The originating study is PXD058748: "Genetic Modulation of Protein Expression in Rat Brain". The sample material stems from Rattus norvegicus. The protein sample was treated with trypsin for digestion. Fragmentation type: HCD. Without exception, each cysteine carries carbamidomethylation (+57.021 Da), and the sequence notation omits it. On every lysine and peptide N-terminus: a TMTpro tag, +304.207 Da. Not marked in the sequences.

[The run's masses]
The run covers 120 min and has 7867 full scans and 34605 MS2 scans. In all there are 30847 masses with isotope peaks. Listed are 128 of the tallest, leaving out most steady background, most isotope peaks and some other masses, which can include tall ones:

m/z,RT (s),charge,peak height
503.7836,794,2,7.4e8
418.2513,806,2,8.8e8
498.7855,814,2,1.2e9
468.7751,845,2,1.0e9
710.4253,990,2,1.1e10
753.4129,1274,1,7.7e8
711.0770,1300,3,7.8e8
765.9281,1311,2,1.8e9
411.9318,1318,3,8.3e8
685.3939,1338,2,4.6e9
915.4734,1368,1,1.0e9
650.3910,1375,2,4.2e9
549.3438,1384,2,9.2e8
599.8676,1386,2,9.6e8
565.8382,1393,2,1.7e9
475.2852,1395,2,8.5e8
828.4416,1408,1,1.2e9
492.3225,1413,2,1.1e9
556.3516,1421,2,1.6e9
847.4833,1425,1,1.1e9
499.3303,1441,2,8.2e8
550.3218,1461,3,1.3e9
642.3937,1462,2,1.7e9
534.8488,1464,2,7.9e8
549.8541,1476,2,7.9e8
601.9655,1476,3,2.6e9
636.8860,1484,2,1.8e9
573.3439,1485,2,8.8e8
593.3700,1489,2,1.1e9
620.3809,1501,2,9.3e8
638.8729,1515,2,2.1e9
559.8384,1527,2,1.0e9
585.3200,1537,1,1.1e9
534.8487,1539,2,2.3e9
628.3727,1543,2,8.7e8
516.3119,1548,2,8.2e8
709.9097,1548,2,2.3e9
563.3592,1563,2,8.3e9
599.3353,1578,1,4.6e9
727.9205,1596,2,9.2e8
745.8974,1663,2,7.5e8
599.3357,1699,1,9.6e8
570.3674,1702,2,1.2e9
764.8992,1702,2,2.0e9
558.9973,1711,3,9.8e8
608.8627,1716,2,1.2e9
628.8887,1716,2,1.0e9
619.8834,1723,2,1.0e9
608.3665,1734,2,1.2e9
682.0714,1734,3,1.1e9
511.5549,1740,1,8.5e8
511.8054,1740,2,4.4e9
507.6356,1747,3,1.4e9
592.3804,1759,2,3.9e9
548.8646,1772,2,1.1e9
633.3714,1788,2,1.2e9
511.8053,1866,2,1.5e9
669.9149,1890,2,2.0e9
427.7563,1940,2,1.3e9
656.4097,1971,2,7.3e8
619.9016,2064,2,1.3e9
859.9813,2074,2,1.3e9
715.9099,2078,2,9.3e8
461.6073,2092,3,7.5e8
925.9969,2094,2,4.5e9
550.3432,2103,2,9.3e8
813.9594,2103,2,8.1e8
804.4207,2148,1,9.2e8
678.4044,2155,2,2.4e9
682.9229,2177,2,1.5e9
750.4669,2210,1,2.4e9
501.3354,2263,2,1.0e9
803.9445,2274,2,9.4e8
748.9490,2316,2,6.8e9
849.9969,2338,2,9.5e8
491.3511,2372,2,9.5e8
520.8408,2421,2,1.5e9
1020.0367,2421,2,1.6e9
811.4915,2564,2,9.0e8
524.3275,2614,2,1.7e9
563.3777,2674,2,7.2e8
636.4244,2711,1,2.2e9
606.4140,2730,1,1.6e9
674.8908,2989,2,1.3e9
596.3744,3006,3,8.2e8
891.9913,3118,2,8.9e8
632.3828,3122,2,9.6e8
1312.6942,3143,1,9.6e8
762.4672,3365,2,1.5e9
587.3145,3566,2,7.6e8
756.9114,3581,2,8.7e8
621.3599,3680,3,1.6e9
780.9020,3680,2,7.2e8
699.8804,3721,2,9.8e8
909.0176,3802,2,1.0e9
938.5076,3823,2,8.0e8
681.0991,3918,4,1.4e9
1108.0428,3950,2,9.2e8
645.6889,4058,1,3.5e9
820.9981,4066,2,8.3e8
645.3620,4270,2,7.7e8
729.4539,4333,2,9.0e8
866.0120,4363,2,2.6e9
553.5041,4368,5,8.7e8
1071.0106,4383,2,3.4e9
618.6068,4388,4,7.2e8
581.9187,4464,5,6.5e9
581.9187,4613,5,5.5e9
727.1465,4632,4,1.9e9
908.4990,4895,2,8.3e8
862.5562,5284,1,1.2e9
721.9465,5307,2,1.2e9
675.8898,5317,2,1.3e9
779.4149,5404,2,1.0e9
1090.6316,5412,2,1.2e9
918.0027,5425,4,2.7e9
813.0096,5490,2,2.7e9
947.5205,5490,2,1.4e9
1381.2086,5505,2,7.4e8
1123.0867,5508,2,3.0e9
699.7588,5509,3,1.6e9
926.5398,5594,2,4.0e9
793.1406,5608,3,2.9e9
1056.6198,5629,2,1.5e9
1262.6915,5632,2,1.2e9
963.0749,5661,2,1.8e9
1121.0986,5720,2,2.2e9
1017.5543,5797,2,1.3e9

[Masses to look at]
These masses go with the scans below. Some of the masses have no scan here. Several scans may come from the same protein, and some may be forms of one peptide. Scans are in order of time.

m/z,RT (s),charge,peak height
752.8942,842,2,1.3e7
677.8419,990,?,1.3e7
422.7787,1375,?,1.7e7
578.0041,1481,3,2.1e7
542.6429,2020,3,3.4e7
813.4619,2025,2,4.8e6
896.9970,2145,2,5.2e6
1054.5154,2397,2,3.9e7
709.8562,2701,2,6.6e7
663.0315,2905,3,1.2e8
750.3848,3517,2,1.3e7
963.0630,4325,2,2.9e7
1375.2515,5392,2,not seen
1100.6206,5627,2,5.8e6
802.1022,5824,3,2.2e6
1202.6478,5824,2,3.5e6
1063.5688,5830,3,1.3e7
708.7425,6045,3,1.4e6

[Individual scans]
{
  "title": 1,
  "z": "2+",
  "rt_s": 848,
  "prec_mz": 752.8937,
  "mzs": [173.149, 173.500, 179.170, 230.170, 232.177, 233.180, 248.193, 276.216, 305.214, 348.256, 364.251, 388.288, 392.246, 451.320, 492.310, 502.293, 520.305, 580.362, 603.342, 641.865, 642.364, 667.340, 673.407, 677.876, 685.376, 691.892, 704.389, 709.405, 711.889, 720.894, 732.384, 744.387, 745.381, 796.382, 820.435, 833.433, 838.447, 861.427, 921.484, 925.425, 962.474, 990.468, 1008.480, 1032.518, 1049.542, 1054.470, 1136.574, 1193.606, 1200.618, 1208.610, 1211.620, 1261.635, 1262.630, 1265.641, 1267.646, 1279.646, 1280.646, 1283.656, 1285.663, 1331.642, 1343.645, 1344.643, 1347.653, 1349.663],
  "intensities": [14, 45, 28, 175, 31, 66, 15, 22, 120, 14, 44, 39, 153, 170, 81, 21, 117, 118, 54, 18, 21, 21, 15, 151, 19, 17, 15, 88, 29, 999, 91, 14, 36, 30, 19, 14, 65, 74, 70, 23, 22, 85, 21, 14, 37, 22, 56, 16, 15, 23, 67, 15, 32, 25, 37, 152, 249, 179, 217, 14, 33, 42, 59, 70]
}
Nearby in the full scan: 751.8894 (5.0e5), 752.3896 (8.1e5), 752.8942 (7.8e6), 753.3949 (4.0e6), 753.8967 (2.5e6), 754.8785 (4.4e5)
Candidates:
- SQM[Oxidation]EEEK [99%]
Protein: 1-phosphatidylinositol 4,5-bisphosphate phosphodiesterase beta-1 (Plcb1, P10687)
Assigned peaks: intact tag = 305.214, a1+ = 364.251, b1+ = 392.246, y1+ = 451.320, a2+ = 492.310, b2-H2O+ = 502.293, b2+ = 520.305, y2+ = 580.362, b3-CH4SO+ = 603.342, b3+ = 667.340, y3+ = 709.405, parent-CH4SO++ = 720.894, b4-CH4SO+ = 732.384, parent-NH3++ = 744.387, b4+ = 796.382, y4-H2O+ = 820.435, y4+ = 838.447, b5-CH4SO+ = 861.427, y5-CH4SO+ = 921.484, b5+ = 925.425, b6-CH4SO+ = 990.468, y6-CH4SO+ = 1049.542, b6+ = 1054.470

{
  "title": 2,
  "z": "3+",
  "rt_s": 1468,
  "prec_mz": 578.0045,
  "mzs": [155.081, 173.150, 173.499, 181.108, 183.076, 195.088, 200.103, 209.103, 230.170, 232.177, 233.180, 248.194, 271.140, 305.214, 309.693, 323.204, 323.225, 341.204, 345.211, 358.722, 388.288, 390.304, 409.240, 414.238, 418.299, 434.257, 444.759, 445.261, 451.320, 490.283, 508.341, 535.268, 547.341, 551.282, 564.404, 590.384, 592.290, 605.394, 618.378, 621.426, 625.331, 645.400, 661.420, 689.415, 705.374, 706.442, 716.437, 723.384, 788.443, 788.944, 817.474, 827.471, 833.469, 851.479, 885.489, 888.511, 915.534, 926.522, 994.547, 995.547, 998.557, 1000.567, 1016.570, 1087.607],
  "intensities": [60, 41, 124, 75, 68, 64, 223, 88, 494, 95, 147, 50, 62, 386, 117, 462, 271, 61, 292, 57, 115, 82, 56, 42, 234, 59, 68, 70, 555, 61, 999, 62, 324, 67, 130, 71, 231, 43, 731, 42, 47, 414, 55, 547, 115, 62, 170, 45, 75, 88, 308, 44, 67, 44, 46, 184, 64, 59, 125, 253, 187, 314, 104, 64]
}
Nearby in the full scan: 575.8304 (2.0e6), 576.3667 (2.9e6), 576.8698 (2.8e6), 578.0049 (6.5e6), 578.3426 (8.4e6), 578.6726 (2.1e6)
Candidates:
- LEAAQAQAHGK [99%]
Protein: Rho guanine nucleotide exchange factor 33 (Arhgef33, A0ABK0L5X8)
Assigned peaks: internal AH-CO = 181.108, internal HG = 195.088, internal AQ = 200.103, internal AH = 209.103, internal AAQ = 271.140, intact tag = 305.214, y3++ = 323.204, y4++ = 358.722, a1+ = 390.304, y5-NH3++ = 414.238, b1+ = 418.299, y1+ = 451.320, y2+ = 508.341, b2+ = 547.341, a3+ = 590.384, b3+ = 618.378, y3+ = 645.400, a4+ = 661.420, b4+ = 689.415, y4+ = 716.437, b5+ = 817.474, y5-NH3+ = 827.471, b6+ = 888.511, y6+ = 915.534, b7-H2O+ = 998.557, b7+ = 1016.570, b8+ = 1087.607

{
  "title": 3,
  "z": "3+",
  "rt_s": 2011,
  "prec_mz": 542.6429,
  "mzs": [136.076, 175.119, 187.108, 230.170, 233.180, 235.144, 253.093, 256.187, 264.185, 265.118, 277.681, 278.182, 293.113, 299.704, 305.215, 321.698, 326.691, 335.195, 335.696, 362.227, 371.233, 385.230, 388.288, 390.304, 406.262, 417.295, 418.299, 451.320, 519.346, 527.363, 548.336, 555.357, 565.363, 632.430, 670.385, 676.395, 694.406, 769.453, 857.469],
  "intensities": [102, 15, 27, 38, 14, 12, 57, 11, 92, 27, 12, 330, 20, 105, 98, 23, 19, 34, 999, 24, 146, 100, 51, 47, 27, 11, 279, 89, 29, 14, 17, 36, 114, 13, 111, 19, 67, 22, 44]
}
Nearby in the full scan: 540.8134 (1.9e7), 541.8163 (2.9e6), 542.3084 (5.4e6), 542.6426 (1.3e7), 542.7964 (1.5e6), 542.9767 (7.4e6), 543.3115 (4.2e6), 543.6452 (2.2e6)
Candidates:
- LHDVYENK [99%]
Protein: Serine/threonine-protein kinase BRSK2 (Brsk2, D3ZML2) (or a close relative)
Assigned peaks: imm Y = 136.076, internal HD = 253.093, internal YE-CO = 265.118, b2++ = 278.182, internal YE = 293.113, intact tag = 305.215, b3-H2O++ = 326.691, b3++ = 335.696, b4++ = 385.230, a1+ = 390.304, b1+ = 418.299, y1+ = 451.320, a2+ = 527.363, y2-NH3+ = 548.336, b2+ = 555.357, y2+ = 565.363, b3+ = 670.385, y3-H2O+ = 676.395, y3+ = 694.406, b4+ = 769.453, y4+ = 857.469

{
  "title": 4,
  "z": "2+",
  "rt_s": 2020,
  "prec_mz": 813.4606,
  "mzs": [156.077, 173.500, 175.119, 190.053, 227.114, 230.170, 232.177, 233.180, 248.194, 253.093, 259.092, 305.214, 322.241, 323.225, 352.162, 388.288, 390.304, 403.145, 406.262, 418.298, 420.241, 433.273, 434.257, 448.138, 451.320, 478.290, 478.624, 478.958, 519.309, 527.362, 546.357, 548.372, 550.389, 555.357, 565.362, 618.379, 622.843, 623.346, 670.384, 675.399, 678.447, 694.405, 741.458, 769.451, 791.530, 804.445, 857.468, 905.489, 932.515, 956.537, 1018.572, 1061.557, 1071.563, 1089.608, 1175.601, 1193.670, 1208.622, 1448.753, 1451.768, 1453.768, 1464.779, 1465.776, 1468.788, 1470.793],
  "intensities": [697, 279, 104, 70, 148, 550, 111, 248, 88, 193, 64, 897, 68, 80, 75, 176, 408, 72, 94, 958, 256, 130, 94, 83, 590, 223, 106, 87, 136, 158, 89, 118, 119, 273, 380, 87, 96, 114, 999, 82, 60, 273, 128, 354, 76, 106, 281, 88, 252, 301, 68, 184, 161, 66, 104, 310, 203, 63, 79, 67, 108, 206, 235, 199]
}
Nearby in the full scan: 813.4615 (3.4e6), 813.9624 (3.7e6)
The same neutral mass as scan 3, in a different charge state and at about the same time. Recurring here: scan 3's b1+, b2+, b3+, b4+, y1+, y2+, y3+ and y4+.
Candidates:
- LHDVYENK [99%]
Protein: Serine/threonine-protein kinase BRSK2 (Brsk2, D3ZML2) (or a close relative)
Assigned peaks: internal HD = 253.093, intact tag = 305.214, internal HDV = 352.162, a1+ = 390.304, b1+ = 418.298, y1+ = 451.320, a2+ = 527.362, b2+ = 555.357, y2+ = 565.362, b3+ = 670.384, y3+ = 694.405, a4+ = 741.458, b4+ = 769.451, y4+ = 857.468, b5+ = 932.515, y5+ = 956.537, b6+ = 1061.557, y6+ = 1071.563, b7+ = 1175.601, y7+ = 1208.622

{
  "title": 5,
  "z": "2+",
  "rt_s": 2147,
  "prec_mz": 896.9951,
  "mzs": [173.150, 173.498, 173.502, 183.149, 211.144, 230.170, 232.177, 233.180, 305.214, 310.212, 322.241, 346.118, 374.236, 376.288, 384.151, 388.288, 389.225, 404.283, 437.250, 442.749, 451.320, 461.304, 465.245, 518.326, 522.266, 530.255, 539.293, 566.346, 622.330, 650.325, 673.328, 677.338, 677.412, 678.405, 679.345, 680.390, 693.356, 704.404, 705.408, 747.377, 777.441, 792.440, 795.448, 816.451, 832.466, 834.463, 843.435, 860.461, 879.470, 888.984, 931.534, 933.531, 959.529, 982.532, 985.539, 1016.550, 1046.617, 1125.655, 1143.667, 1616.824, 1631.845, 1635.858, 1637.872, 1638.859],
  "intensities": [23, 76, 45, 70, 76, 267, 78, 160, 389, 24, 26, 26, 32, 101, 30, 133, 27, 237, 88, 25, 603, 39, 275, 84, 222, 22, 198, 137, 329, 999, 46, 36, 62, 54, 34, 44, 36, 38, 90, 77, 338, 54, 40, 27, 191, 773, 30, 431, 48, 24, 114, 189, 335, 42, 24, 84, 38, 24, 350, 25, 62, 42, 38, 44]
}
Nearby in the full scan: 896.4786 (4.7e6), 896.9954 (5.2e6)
Candidates:
- CGQPLVGPNDK [99%]
Protein: phosphatidylinositol-3,5-bisphosphate 3-phosphatase (Mtmr1, A0A8I5Y1D5)
Assigned peaks: internal PL-CO = 183.149, internal PL = 211.144, intact tag = 305.214, internal PLV = 310.212, internal GPND = 384.151, a1+ = 437.250, y1+ = 451.320, b1+ = 465.245, b2+ = 522.266, y2+ = 566.346, a3+ = 622.330, b3+ = 650.325, y3+ = 680.390, b4+ = 747.377, y4+ = 777.441, y5-H2O+ = 816.451, a5+ = 832.466, y5+ = 834.463, b5-NH3+ = 843.435, b5+ = 860.461, a6+ = 931.534, y6+ = 933.531, b6+ = 959.529, b7+ = 1016.550, y7+ = 1046.617, y8-H2O+ = 1125.655, y8+ = 1143.667

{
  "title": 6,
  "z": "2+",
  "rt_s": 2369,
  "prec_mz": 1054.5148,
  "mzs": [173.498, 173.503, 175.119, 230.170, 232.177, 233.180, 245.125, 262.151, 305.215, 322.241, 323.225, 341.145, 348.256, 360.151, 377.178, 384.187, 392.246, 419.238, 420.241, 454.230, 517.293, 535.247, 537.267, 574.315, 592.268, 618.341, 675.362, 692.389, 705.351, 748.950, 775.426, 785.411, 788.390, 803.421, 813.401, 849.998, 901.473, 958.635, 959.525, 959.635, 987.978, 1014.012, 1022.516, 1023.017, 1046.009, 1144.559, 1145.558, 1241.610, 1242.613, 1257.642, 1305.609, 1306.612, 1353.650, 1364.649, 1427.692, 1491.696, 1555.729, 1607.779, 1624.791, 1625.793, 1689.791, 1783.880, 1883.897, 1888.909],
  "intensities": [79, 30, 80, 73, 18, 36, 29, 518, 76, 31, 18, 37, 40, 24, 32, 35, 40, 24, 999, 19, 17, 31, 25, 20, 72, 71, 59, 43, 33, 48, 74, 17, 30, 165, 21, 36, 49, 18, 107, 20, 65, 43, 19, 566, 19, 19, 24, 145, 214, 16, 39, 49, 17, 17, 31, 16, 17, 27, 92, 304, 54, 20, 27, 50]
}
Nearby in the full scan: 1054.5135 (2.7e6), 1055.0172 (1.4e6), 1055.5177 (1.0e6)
Candidates:
- DPTGQPGGELM[Oxidation]LGGTDSR [99%]
Protein: Cathepsin D (Ctsd, P24268)
Assigned peaks: y1+ = 175.119, y2-NH3+ = 245.125, y2+ = 262.151, intact tag = 305.215, internal PGGE = 341.145, y3-NH3+ = 360.151, y3+ = 377.178, internal PTGQ = 384.187, a1+ = 392.246, b1+ = 420.241, internal PGGEL = 454.230, b2+ = 517.293, y5+ = 535.247, y6+ = 592.268, b3+ = 618.341, b4+ = 675.362, y7+ = 705.351, a5+ = 775.426, b5-H2O+ = 785.411, y8-CH4SO+ = 788.390, b5+ = 803.421, y9-CH4SO+ = 901.473, parent-CH4SO++ = 1022.516, parent-NH3++ = 1046.009, y12-CH4SO+ = 1144.559, y12-CH4SO+ M+1 = 1145.558, y13-CH4SO+ = 1241.610, y13-CH4SO+ M+1 = 1242.613, y13+ = 1305.609, y13+ M+1 = 1306.612, y17-CH4SO+ = 1624.791

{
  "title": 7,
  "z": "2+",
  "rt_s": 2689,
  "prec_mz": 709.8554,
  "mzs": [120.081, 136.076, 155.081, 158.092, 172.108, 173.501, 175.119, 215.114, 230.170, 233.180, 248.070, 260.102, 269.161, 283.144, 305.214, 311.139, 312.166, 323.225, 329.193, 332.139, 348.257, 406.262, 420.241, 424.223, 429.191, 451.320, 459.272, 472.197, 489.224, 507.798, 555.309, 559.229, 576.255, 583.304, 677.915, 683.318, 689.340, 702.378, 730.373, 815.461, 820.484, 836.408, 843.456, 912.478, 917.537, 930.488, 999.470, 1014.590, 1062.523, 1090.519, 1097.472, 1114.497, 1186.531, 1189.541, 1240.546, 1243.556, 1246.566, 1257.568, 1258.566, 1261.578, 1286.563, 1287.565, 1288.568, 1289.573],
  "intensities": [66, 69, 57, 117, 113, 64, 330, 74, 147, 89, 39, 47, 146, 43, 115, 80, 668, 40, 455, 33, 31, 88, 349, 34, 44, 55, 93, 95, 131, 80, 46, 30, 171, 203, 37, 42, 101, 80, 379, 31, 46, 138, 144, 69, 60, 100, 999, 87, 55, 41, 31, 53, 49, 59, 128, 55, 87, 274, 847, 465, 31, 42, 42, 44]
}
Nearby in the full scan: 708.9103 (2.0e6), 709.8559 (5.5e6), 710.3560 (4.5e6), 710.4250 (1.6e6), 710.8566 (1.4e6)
Candidates:
- DYFISCPGR [99%]
Protein: Hemopexin (Hpx, P20059)
Assigned peaks: imm F = 120.081, imm Y = 136.076, internal PG = 155.081, y1-NH3+ = 158.092, y1+ = 175.119, y2-NH3+ = 215.114, internal SC = 248.070, internal YF-CO = 283.144, intact tag = 305.214, internal YF = 311.139, y3-NH3+ = 312.166, y3+ = 329.193, b1+ = 420.241, internal YFI = 424.223, y4-NH3+ = 472.197, y4+ = 489.224, a2+ = 555.309, y5-NH3+ = 559.229, y5+ = 576.255, b2+ = 583.304, y6+ = 689.340, a3+ = 702.378, b3+ = 730.373, a4+ = 815.461, y7+ = 836.408, b4+ = 843.456, b5-H2O+ = 912.478, b5+ = 930.488, y8+ = 999.470, a6+ = 1062.523, b6+ = 1090.519

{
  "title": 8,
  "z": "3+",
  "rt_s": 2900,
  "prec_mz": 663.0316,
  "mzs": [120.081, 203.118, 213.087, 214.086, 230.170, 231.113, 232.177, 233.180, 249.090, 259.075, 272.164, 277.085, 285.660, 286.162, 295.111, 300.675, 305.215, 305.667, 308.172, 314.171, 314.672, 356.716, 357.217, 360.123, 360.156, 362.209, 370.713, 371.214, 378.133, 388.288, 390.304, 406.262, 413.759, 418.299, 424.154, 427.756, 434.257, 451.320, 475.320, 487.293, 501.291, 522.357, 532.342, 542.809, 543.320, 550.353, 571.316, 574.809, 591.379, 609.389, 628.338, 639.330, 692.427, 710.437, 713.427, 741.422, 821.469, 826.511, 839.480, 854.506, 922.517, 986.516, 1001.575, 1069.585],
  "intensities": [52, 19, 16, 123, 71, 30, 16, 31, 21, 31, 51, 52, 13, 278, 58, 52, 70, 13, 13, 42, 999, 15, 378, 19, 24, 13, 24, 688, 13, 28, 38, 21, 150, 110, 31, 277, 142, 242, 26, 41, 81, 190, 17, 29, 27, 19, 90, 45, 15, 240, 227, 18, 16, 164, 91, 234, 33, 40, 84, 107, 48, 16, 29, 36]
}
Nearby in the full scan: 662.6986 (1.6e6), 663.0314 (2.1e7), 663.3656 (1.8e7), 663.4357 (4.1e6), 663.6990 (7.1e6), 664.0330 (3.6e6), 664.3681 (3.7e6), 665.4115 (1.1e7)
Candidates:
- EHGLIFM[Oxidation]ETSAK [99%]
Protein: Ras-related protein Rab-2A (Rab2a, P05712)
Assigned peaks: imm F = 120.081, internal M[Oxidation]E-CO = 249.090, internal M[Oxidation]E-H2O = 259.075, internal M[Oxidation]E = 277.085, b2++ = 286.162, internal FM[Oxidation] = 295.111, intact tag = 305.215, b3-H2O++ = 305.667, internal HGL = 308.172, b3++ = 314.672, internal M[Oxidation]ET-H2O = 360.123, b4-H2O++ = 362.209, b4++ = 371.214, internal M[Oxidation]ET = 378.133, a1+ = 406.262, internal FM[Oxidation]E = 424.154, b5++ = 427.756, b1+ = 434.257, y1+ = 451.320, b6++ = 501.291, y2+ = 522.357, a2+ = 543.320, b2+ = 571.316, b7++ = 574.809, y3-H2O+ = 591.379, y3+ = 609.389, b3+ = 628.338, b8++ = 639.330, y4-H2O+ = 692.427, y4+ = 710.437, a4+ = 713.427, b4+ = 741.422, y5-H2O+ = 821.469, a5+ = 826.511, y5+ = 839.480, b5+ = 854.506, y6-CH4SO+ = 922.517, y6+ = 986.516, b6+ = 1001.575, y7-CH4SO+ = 1069.585

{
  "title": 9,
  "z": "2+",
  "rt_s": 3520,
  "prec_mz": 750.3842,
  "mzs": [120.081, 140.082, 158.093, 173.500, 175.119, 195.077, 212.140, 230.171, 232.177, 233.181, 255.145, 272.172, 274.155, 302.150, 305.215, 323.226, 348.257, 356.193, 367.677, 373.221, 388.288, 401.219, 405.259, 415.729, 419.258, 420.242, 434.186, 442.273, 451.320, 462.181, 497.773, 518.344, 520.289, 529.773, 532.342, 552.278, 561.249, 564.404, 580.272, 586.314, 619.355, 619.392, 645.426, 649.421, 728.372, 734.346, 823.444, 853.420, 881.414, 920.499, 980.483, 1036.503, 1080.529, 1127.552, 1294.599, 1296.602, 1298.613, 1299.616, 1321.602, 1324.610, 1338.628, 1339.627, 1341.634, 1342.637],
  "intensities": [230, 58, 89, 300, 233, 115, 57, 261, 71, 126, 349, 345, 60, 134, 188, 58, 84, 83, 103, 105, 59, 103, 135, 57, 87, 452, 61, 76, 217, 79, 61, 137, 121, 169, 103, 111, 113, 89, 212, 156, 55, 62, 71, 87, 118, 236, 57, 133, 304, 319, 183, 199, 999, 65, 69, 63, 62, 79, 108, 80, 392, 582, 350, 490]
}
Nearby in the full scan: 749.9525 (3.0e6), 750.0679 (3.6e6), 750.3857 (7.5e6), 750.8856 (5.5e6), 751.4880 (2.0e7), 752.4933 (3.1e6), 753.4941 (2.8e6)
Candidates:
- DCPGFVFTPR [99%]
Protein: Guanylate cyclase soluble subunit alpha-1 (Gucy1a1, P19686)
Assigned peaks: imm F = 120.081, y1-NH3+ = 158.093, y1+ = 175.119, y2-NH3+ = 255.145, y2+ = 272.172, internal PGF = 302.150, intact tag = 305.215, y3-NH3+ = 356.193, y3+ = 373.221, internal PGFV = 401.219, b1+ = 420.242, internal CPGF = 462.181, y4+ = 520.289, a2+ = 552.278, b2+ = 580.272, y5+ = 619.355, b4+ = 734.346, y7+ = 823.444, a5+ = 853.420, b5+ = 881.414, y8+ = 920.499, b6+ = 980.483, y9+ = 1080.529, b7+ = 1127.552

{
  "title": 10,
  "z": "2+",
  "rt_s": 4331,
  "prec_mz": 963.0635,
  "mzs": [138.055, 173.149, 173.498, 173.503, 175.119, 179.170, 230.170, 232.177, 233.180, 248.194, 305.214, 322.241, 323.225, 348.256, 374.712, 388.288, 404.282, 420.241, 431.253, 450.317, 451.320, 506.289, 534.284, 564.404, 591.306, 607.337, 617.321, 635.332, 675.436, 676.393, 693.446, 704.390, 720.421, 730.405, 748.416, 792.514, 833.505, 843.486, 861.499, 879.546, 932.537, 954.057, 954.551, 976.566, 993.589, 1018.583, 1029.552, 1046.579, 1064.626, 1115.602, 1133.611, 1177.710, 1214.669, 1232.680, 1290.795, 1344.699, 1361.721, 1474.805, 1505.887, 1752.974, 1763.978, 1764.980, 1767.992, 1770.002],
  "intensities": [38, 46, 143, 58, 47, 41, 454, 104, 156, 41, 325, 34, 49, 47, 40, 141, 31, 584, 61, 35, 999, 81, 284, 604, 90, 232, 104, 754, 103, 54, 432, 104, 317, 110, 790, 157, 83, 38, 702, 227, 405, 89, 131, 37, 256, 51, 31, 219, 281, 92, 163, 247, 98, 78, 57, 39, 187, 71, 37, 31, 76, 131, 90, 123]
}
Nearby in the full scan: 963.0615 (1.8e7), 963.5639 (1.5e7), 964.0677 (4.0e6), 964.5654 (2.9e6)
Candidates:
- DNTILANSVELK [99%]
Protein: Calmin (Clmn, A0A8I5ZQ75)
Assigned peaks: intact tag = 305.214, b1+ = 420.241, y1+ = 451.320, a2+ = 506.289, b2+ = 534.284, y2+ = 564.404, a3+ = 607.337, b3-H2O+ = 617.321, b3+ = 635.332, y3-H2O+ = 675.436, y3+ = 693.446, a4+ = 720.421, b4-H2O+ = 730.405, b4+ = 748.416, y4+ = 792.514, a5+ = 833.505, b5-H2O+ = 843.486, b5+ = 861.499, y5+ = 879.546, b6+ = 932.537, parent-H2O++ = 954.057, parent-NH3++ = 954.551, y6-NH3+ = 976.566, y6+ = 993.589, a7+ = 1018.583, b7-NH3+ = 1029.552, b7+ = 1046.579, y7+ = 1064.626, b8-H2O+ = 1115.602, b8+ = 1133.611, y8+ = 1177.710, b9-H2O+ = 1214.669, b9+ = 1232.680, y9+ = 1290.795, b10-NH3+ = 1344.699, b10+ = 1361.721, b11+ = 1474.805, y11+ = 1505.887

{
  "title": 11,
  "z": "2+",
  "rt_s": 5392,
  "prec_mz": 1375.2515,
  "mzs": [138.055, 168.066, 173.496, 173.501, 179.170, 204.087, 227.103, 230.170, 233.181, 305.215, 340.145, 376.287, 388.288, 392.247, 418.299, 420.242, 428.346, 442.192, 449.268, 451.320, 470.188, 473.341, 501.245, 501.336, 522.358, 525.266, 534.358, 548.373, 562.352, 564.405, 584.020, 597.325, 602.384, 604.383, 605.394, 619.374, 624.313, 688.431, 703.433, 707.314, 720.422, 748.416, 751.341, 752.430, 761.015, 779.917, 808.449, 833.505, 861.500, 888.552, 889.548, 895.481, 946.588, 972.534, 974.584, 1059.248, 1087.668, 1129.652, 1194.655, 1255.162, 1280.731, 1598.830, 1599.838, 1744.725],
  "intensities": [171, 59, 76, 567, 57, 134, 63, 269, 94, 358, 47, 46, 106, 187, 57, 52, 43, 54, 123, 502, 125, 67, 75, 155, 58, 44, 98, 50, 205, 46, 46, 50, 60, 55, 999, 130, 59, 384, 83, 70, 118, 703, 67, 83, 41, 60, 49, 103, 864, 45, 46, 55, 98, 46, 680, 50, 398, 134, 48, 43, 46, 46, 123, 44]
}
Candidates:
- SGLGELILPENEPGSSIM[Oxidation]PGK [99%]
Protein: Fumarate hydratase, mitochondrial (Fh, P14408)
Assigned peaks: internal PE = 227.103, intact tag = 305.215, b1+ = 392.247, b2+ = 449.268, y1+ = 451.320, internal PENE = 470.188, a3+ = 534.358, b3+ = 562.352, y3+ = 605.394, b4+ = 619.374, y4-CH4SO+ = 688.431, a5+ = 720.422, b5+ = 748.416, y4+ = 752.430, a6+ = 833.505, b6+ = 861.500, y6-CH4SO+ = 888.552, y6-CH4SO+ M+1 = 889.548, a7+ = 946.588, b7+ = 974.584, b8+ = 1087.668, y9-CH4SO+ = 1129.652, y13-CH4SO+ = 1598.830

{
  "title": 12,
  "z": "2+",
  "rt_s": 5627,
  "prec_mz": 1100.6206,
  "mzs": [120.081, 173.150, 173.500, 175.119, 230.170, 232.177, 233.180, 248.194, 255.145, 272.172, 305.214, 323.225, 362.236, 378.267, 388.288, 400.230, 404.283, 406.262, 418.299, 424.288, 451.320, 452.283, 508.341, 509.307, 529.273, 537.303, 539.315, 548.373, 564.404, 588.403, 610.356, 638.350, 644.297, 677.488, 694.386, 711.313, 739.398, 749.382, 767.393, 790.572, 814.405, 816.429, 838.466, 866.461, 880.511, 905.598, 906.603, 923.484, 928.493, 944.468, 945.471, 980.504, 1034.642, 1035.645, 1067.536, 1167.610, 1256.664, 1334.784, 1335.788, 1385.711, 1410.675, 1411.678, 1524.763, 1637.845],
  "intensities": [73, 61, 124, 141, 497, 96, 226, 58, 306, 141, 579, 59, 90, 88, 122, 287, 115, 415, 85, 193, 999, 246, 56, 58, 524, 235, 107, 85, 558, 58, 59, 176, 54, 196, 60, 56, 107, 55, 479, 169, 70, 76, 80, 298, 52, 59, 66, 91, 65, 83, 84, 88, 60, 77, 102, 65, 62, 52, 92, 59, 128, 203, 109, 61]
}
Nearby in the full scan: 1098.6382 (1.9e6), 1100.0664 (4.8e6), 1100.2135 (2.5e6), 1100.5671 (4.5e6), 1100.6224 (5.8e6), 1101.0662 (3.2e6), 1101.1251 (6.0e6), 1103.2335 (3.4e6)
Candidates:
- TMTEVGGSVEDLILK [99%]
Protein: Cathepsin D (Ctsd, P24268)
Assigned peaks: intact tag = 305.214, a1+ = 378.267, b1+ = 406.262, y1+ = 451.320, a2+ = 509.307, b2+ = 537.303, y2+ = 564.404, a3+ = 610.356, b3+ = 638.350, y3+ = 677.488, a4+ = 739.398, b4-H2O+ = 749.382, b4+ = 767.393, y4+ = 790.572, a5+ = 838.466, b5+ = 866.461, y5+ = 905.598, y5+ M+1 = 906.603, b6+ = 923.484, b7+ = 980.504, y6+ = 1034.642, y6+ M+1 = 1035.645, b8+ = 1067.536, y10+ = 1334.784, b11+ = 1410.675, b11+ M+1 = 1411.678

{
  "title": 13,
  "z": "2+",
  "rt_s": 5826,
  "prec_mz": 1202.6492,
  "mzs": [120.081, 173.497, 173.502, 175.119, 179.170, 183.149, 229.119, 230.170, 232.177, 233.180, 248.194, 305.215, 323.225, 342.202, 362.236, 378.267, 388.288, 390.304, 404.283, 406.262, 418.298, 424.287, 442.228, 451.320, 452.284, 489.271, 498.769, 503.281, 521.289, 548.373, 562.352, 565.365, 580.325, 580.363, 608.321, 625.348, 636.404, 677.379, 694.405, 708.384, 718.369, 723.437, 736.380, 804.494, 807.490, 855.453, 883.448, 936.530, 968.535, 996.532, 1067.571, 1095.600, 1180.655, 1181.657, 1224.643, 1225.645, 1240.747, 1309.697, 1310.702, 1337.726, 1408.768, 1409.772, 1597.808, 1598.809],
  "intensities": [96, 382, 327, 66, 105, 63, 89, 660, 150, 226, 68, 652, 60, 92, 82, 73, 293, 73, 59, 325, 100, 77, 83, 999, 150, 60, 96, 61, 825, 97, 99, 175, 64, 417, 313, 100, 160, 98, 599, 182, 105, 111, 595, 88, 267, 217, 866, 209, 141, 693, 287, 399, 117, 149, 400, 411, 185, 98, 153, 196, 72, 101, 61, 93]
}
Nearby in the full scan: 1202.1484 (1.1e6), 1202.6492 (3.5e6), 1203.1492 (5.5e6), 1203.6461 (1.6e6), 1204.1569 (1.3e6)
Candidates:
- TDSQFLVEIMEINEK [99%]
Protein: HscB mitochondrial iron-sulfur cluster co-chaperone (Hscb, A0A8I6A2K9)
Assigned peaks: imm F = 120.081, internal VE = 229.119, intact tag = 305.215, internal LVE = 342.202, a1+ = 378.267, b1+ = 406.262, y1+ = 451.320, internal FLVE = 489.271, b2-H2O+ = 503.281, b2+ = 521.289, y2-H2O+ = 562.352, a3+ = 580.325, y2+ = 580.363, b3+ = 608.321, y3-NH3+ = 677.379, y3+ = 694.405, a4+ = 708.384, b4-H2O+ = 718.369, b4+ = 736.380, y4+ = 807.490, a5+ = 855.453, b5+ = 883.448, y5+ = 936.530, a6+ = 968.535, b6+ = 996.532, y6+ = 1067.571, b7+ = 1095.600, y7+ = 1180.655, y7+ M+1 = 1181.657, b8+ = 1224.643, b8+ M+1 = 1225.645, y8+ = 1309.697, y8+ M+1 = 1310.702, b9+ = 1337.726, y9+ = 1408.768, y9+ M+1 = 1409.772, b11+ = 1597.808, b11+ M+1 = 1598.809

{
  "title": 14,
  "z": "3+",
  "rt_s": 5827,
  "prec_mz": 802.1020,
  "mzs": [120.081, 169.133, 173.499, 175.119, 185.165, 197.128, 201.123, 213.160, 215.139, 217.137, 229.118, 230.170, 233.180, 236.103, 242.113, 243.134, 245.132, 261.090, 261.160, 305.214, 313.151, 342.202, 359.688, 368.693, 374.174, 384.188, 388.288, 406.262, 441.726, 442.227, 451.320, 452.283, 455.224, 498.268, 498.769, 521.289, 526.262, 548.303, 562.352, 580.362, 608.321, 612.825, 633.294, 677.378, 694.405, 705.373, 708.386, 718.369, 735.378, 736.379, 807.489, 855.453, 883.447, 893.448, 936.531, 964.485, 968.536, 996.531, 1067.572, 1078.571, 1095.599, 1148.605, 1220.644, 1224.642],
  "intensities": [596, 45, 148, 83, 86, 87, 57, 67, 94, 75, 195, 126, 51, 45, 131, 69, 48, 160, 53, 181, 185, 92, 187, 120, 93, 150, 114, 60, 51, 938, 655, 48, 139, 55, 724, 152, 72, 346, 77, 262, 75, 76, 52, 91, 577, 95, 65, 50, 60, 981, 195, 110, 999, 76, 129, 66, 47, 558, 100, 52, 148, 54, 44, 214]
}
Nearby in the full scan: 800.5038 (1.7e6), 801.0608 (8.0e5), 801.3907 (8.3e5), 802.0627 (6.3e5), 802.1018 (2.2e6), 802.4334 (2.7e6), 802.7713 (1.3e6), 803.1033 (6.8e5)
The same neutral mass as scan 13, at another charge and at about the same time. Shared peaks include that scan's b7+, b8+, y1+, y2+, y3+, y4+, y5+ and y6+.
Candidates:
- TDSQFLVEIMEINEK [99%]
Protein: HscB mitochondrial iron-sulfur cluster co-chaperone (Hscb, A0A8I6A2K9)
Assigned peaks: imm F = 120.081, internal LV-CO = 185.165, internal VE-CO = 201.123, internal LV = 213.160, internal EI-CO = 215.139, internal IM-CO = 217.137, internal VE = 229.118, internal EI = 243.134, internal IM = 245.132, internal ME = 261.090, internal FL = 261.160, intact tag = 305.214, internal LVE = 342.202, internal EIM = 374.174, b1+ = 406.262, y1+ = 451.320, b2+ = 521.289, y2-H2O+ = 562.352, y2+ = 580.362, b3+ = 608.321, y3-NH3+ = 677.378, y3+ = 694.405, a4+ = 708.386, b4-H2O+ = 718.369, b4+ = 736.379, y4+ = 807.489, a5+ = 855.453, b5+ = 883.447, y5+ = 936.531, a6+ = 968.536, b6+ = 996.531, y6+ = 1067.572, b7-NH3+ = 1078.571, b7+ = 1095.599, b8+ = 1224.642

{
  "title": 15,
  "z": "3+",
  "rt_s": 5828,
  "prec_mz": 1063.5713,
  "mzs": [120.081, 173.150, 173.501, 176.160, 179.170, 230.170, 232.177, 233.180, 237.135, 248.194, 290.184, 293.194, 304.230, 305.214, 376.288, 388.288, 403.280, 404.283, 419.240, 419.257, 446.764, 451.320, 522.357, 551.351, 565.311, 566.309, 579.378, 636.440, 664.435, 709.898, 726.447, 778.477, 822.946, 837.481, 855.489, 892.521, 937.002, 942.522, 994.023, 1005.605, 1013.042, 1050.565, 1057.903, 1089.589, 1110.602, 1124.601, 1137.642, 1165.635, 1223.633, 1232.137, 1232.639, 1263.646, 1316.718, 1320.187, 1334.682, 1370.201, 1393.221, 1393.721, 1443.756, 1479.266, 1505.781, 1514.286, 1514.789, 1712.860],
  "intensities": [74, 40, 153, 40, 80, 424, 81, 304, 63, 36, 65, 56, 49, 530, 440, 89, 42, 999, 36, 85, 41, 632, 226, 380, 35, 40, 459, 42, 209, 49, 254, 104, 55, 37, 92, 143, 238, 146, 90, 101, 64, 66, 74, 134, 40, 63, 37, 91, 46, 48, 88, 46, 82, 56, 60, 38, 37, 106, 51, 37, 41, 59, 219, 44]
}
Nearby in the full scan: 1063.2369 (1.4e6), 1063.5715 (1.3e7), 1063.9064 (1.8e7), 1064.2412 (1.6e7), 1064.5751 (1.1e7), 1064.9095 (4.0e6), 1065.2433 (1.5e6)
Candidates:
- VFLNNLCPRPEIDNIFSEFGAK [99%]
Protein: 1-phosphatidylinositol 4,5-bisphosphate phosphodiesterase beta-1 (Plcb1, P10687)
Assigned peaks: imm F = 120.081, intact tag = 305.214, a1+ = 376.288, b1+ = 404.283, y5-H2O++ = 419.240, y1+ = 451.320, y2+ = 522.357, b2+ = 551.351, y3+ = 579.378, a3+ = 636.440, b3+ = 664.435, b9++ = 709.898, y4+ = 726.447, b4+ = 778.477, b11++ = 822.946, y5-H2O+ = 837.481, y5+ = 855.489, b5+ = 892.521, b13++ = 937.002, y6+ = 942.522, b14++ = 994.023, b6+ = 1005.605, b15++ = 1050.565, parent-NH3+++ = 1057.903, y7+ = 1089.589, a7+ = 1137.642, b7+ = 1165.635, b18-NH3++ = 1223.633, b18++ = 1232.137, b18++ M+1 = 1232.639, y9+ = 1316.718, y21++ = 1393.221, y21++ M+1 = 1393.721

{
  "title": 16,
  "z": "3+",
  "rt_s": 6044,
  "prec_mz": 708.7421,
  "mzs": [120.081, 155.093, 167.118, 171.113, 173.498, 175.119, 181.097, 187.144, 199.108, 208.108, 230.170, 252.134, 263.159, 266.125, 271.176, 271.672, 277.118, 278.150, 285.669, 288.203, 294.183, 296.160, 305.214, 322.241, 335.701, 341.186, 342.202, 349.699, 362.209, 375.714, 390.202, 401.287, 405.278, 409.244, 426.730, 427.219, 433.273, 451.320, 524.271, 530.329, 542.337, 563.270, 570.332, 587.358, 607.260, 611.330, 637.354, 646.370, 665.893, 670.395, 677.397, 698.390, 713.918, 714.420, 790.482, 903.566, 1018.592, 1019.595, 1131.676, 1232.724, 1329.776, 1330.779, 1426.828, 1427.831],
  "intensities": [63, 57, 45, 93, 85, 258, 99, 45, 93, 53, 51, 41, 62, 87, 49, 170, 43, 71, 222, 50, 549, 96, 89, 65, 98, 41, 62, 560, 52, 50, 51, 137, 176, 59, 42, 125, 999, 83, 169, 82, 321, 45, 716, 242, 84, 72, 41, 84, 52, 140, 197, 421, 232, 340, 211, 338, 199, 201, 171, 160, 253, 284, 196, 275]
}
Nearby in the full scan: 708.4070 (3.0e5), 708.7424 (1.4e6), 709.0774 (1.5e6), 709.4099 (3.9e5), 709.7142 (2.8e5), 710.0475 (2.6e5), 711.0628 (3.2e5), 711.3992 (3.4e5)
Candidates:
- QHQPPTLDLLFELLR [99%]
Protein: ARFGEF family member 3 (Arfgef3, A0A8I5ZMK5)
Assigned peaks: imm F = 120.081, internal PT-CO = 171.113, y1+ = 175.119, internal PT-H2O = 181.097, internal PT = 199.108, internal HQ = 266.125, y2-NH3+ = 271.176, internal FE = 277.118, internal PPT-H2O = 278.150, b2++ = 285.669, y2+ = 288.203, internal PPT = 296.160, intact tag = 305.214, b3-NH3++ = 341.186, internal LDL = 342.202, b3++ = 349.699, internal LFE = 390.202, y3+ = 401.287, a1+ = 405.278, internal PPTL = 409.244, internal PTLD = 427.219, b1+ = 433.273, internal PPTLD = 524.271, y4+ = 530.329, a2+ = 542.337, b2+ = 570.332, b8++ = 611.330, internal PPTLDL = 637.354, a3+ = 670.395, y5+ = 677.397, b3+ = 698.390, y12++ = 713.918, y12++ M+1 = 714.420, y6+ = 790.482, y7+ = 903.566, y8+ = 1018.592, y8+ M+1 = 1019.595, y9+ = 1131.676, y10+ = 1232.724, y11+ = 1329.776, y11+ M+1 = 1330.779, y12+ = 1426.828, y12+ M+1 = 1427.831

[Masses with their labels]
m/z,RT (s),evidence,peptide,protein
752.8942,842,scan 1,SQM[Oxidation]EEEK,Plcb1
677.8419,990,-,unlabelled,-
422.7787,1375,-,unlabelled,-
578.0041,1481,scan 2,LEAAQAQAHGK,Arhgef33
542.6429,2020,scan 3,LHDVYENK,Brsk2 (or a close relative)
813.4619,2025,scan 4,LHDVYENK,Brsk2 (or a close relative)
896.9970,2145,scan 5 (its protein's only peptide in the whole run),CGQPLVGPNDK,Mtmr1 (rests on one peptide)
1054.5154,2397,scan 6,DPTGQPGGELM[Oxidation]LGGTDSR,Ctsd
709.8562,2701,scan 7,DYFISCPGR,Hpx
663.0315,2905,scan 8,EHGLIFM[Oxidation]ETSAK,Rab2a
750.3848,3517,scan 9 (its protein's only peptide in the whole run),DCPGFVFTPR,Gucy1a1 (rests on one peptide)
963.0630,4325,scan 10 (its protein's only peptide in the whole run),DNTILANSVELK,Clmn (rests on one peptide)
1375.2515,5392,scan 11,SGLGELILPENEPGSSIM[Oxidation]PGK,Fh
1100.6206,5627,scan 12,TMTEVGGSVEDLILK,Ctsd
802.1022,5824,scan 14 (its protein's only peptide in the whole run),TDSQFLVEIMEINEK,Hscb (rests on one peptide)
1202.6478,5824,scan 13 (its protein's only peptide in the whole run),TDSQFLVEIMEINEK,Hscb (rests on one peptide)
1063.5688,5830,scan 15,VFLNNLCPRPEIDNIFSEFGAK,Plcb1
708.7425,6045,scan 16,QHQPPTLDLLFELLR,Arfgef3

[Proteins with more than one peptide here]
- Scans 1 and 15: 2 peptides of 1-phosphatidylinositol 4,5-bisphosphate phosphodiesterase beta-1 (Plcb1, P10687). These scans cover residues 214-235 and 1089-1095 of its 1216 residues.
- Scans 6 and 12: 2 peptides of Cathepsin D (Ctsd, P24268). These scans cover residues 35-49 and 231-248 of its 407 residues.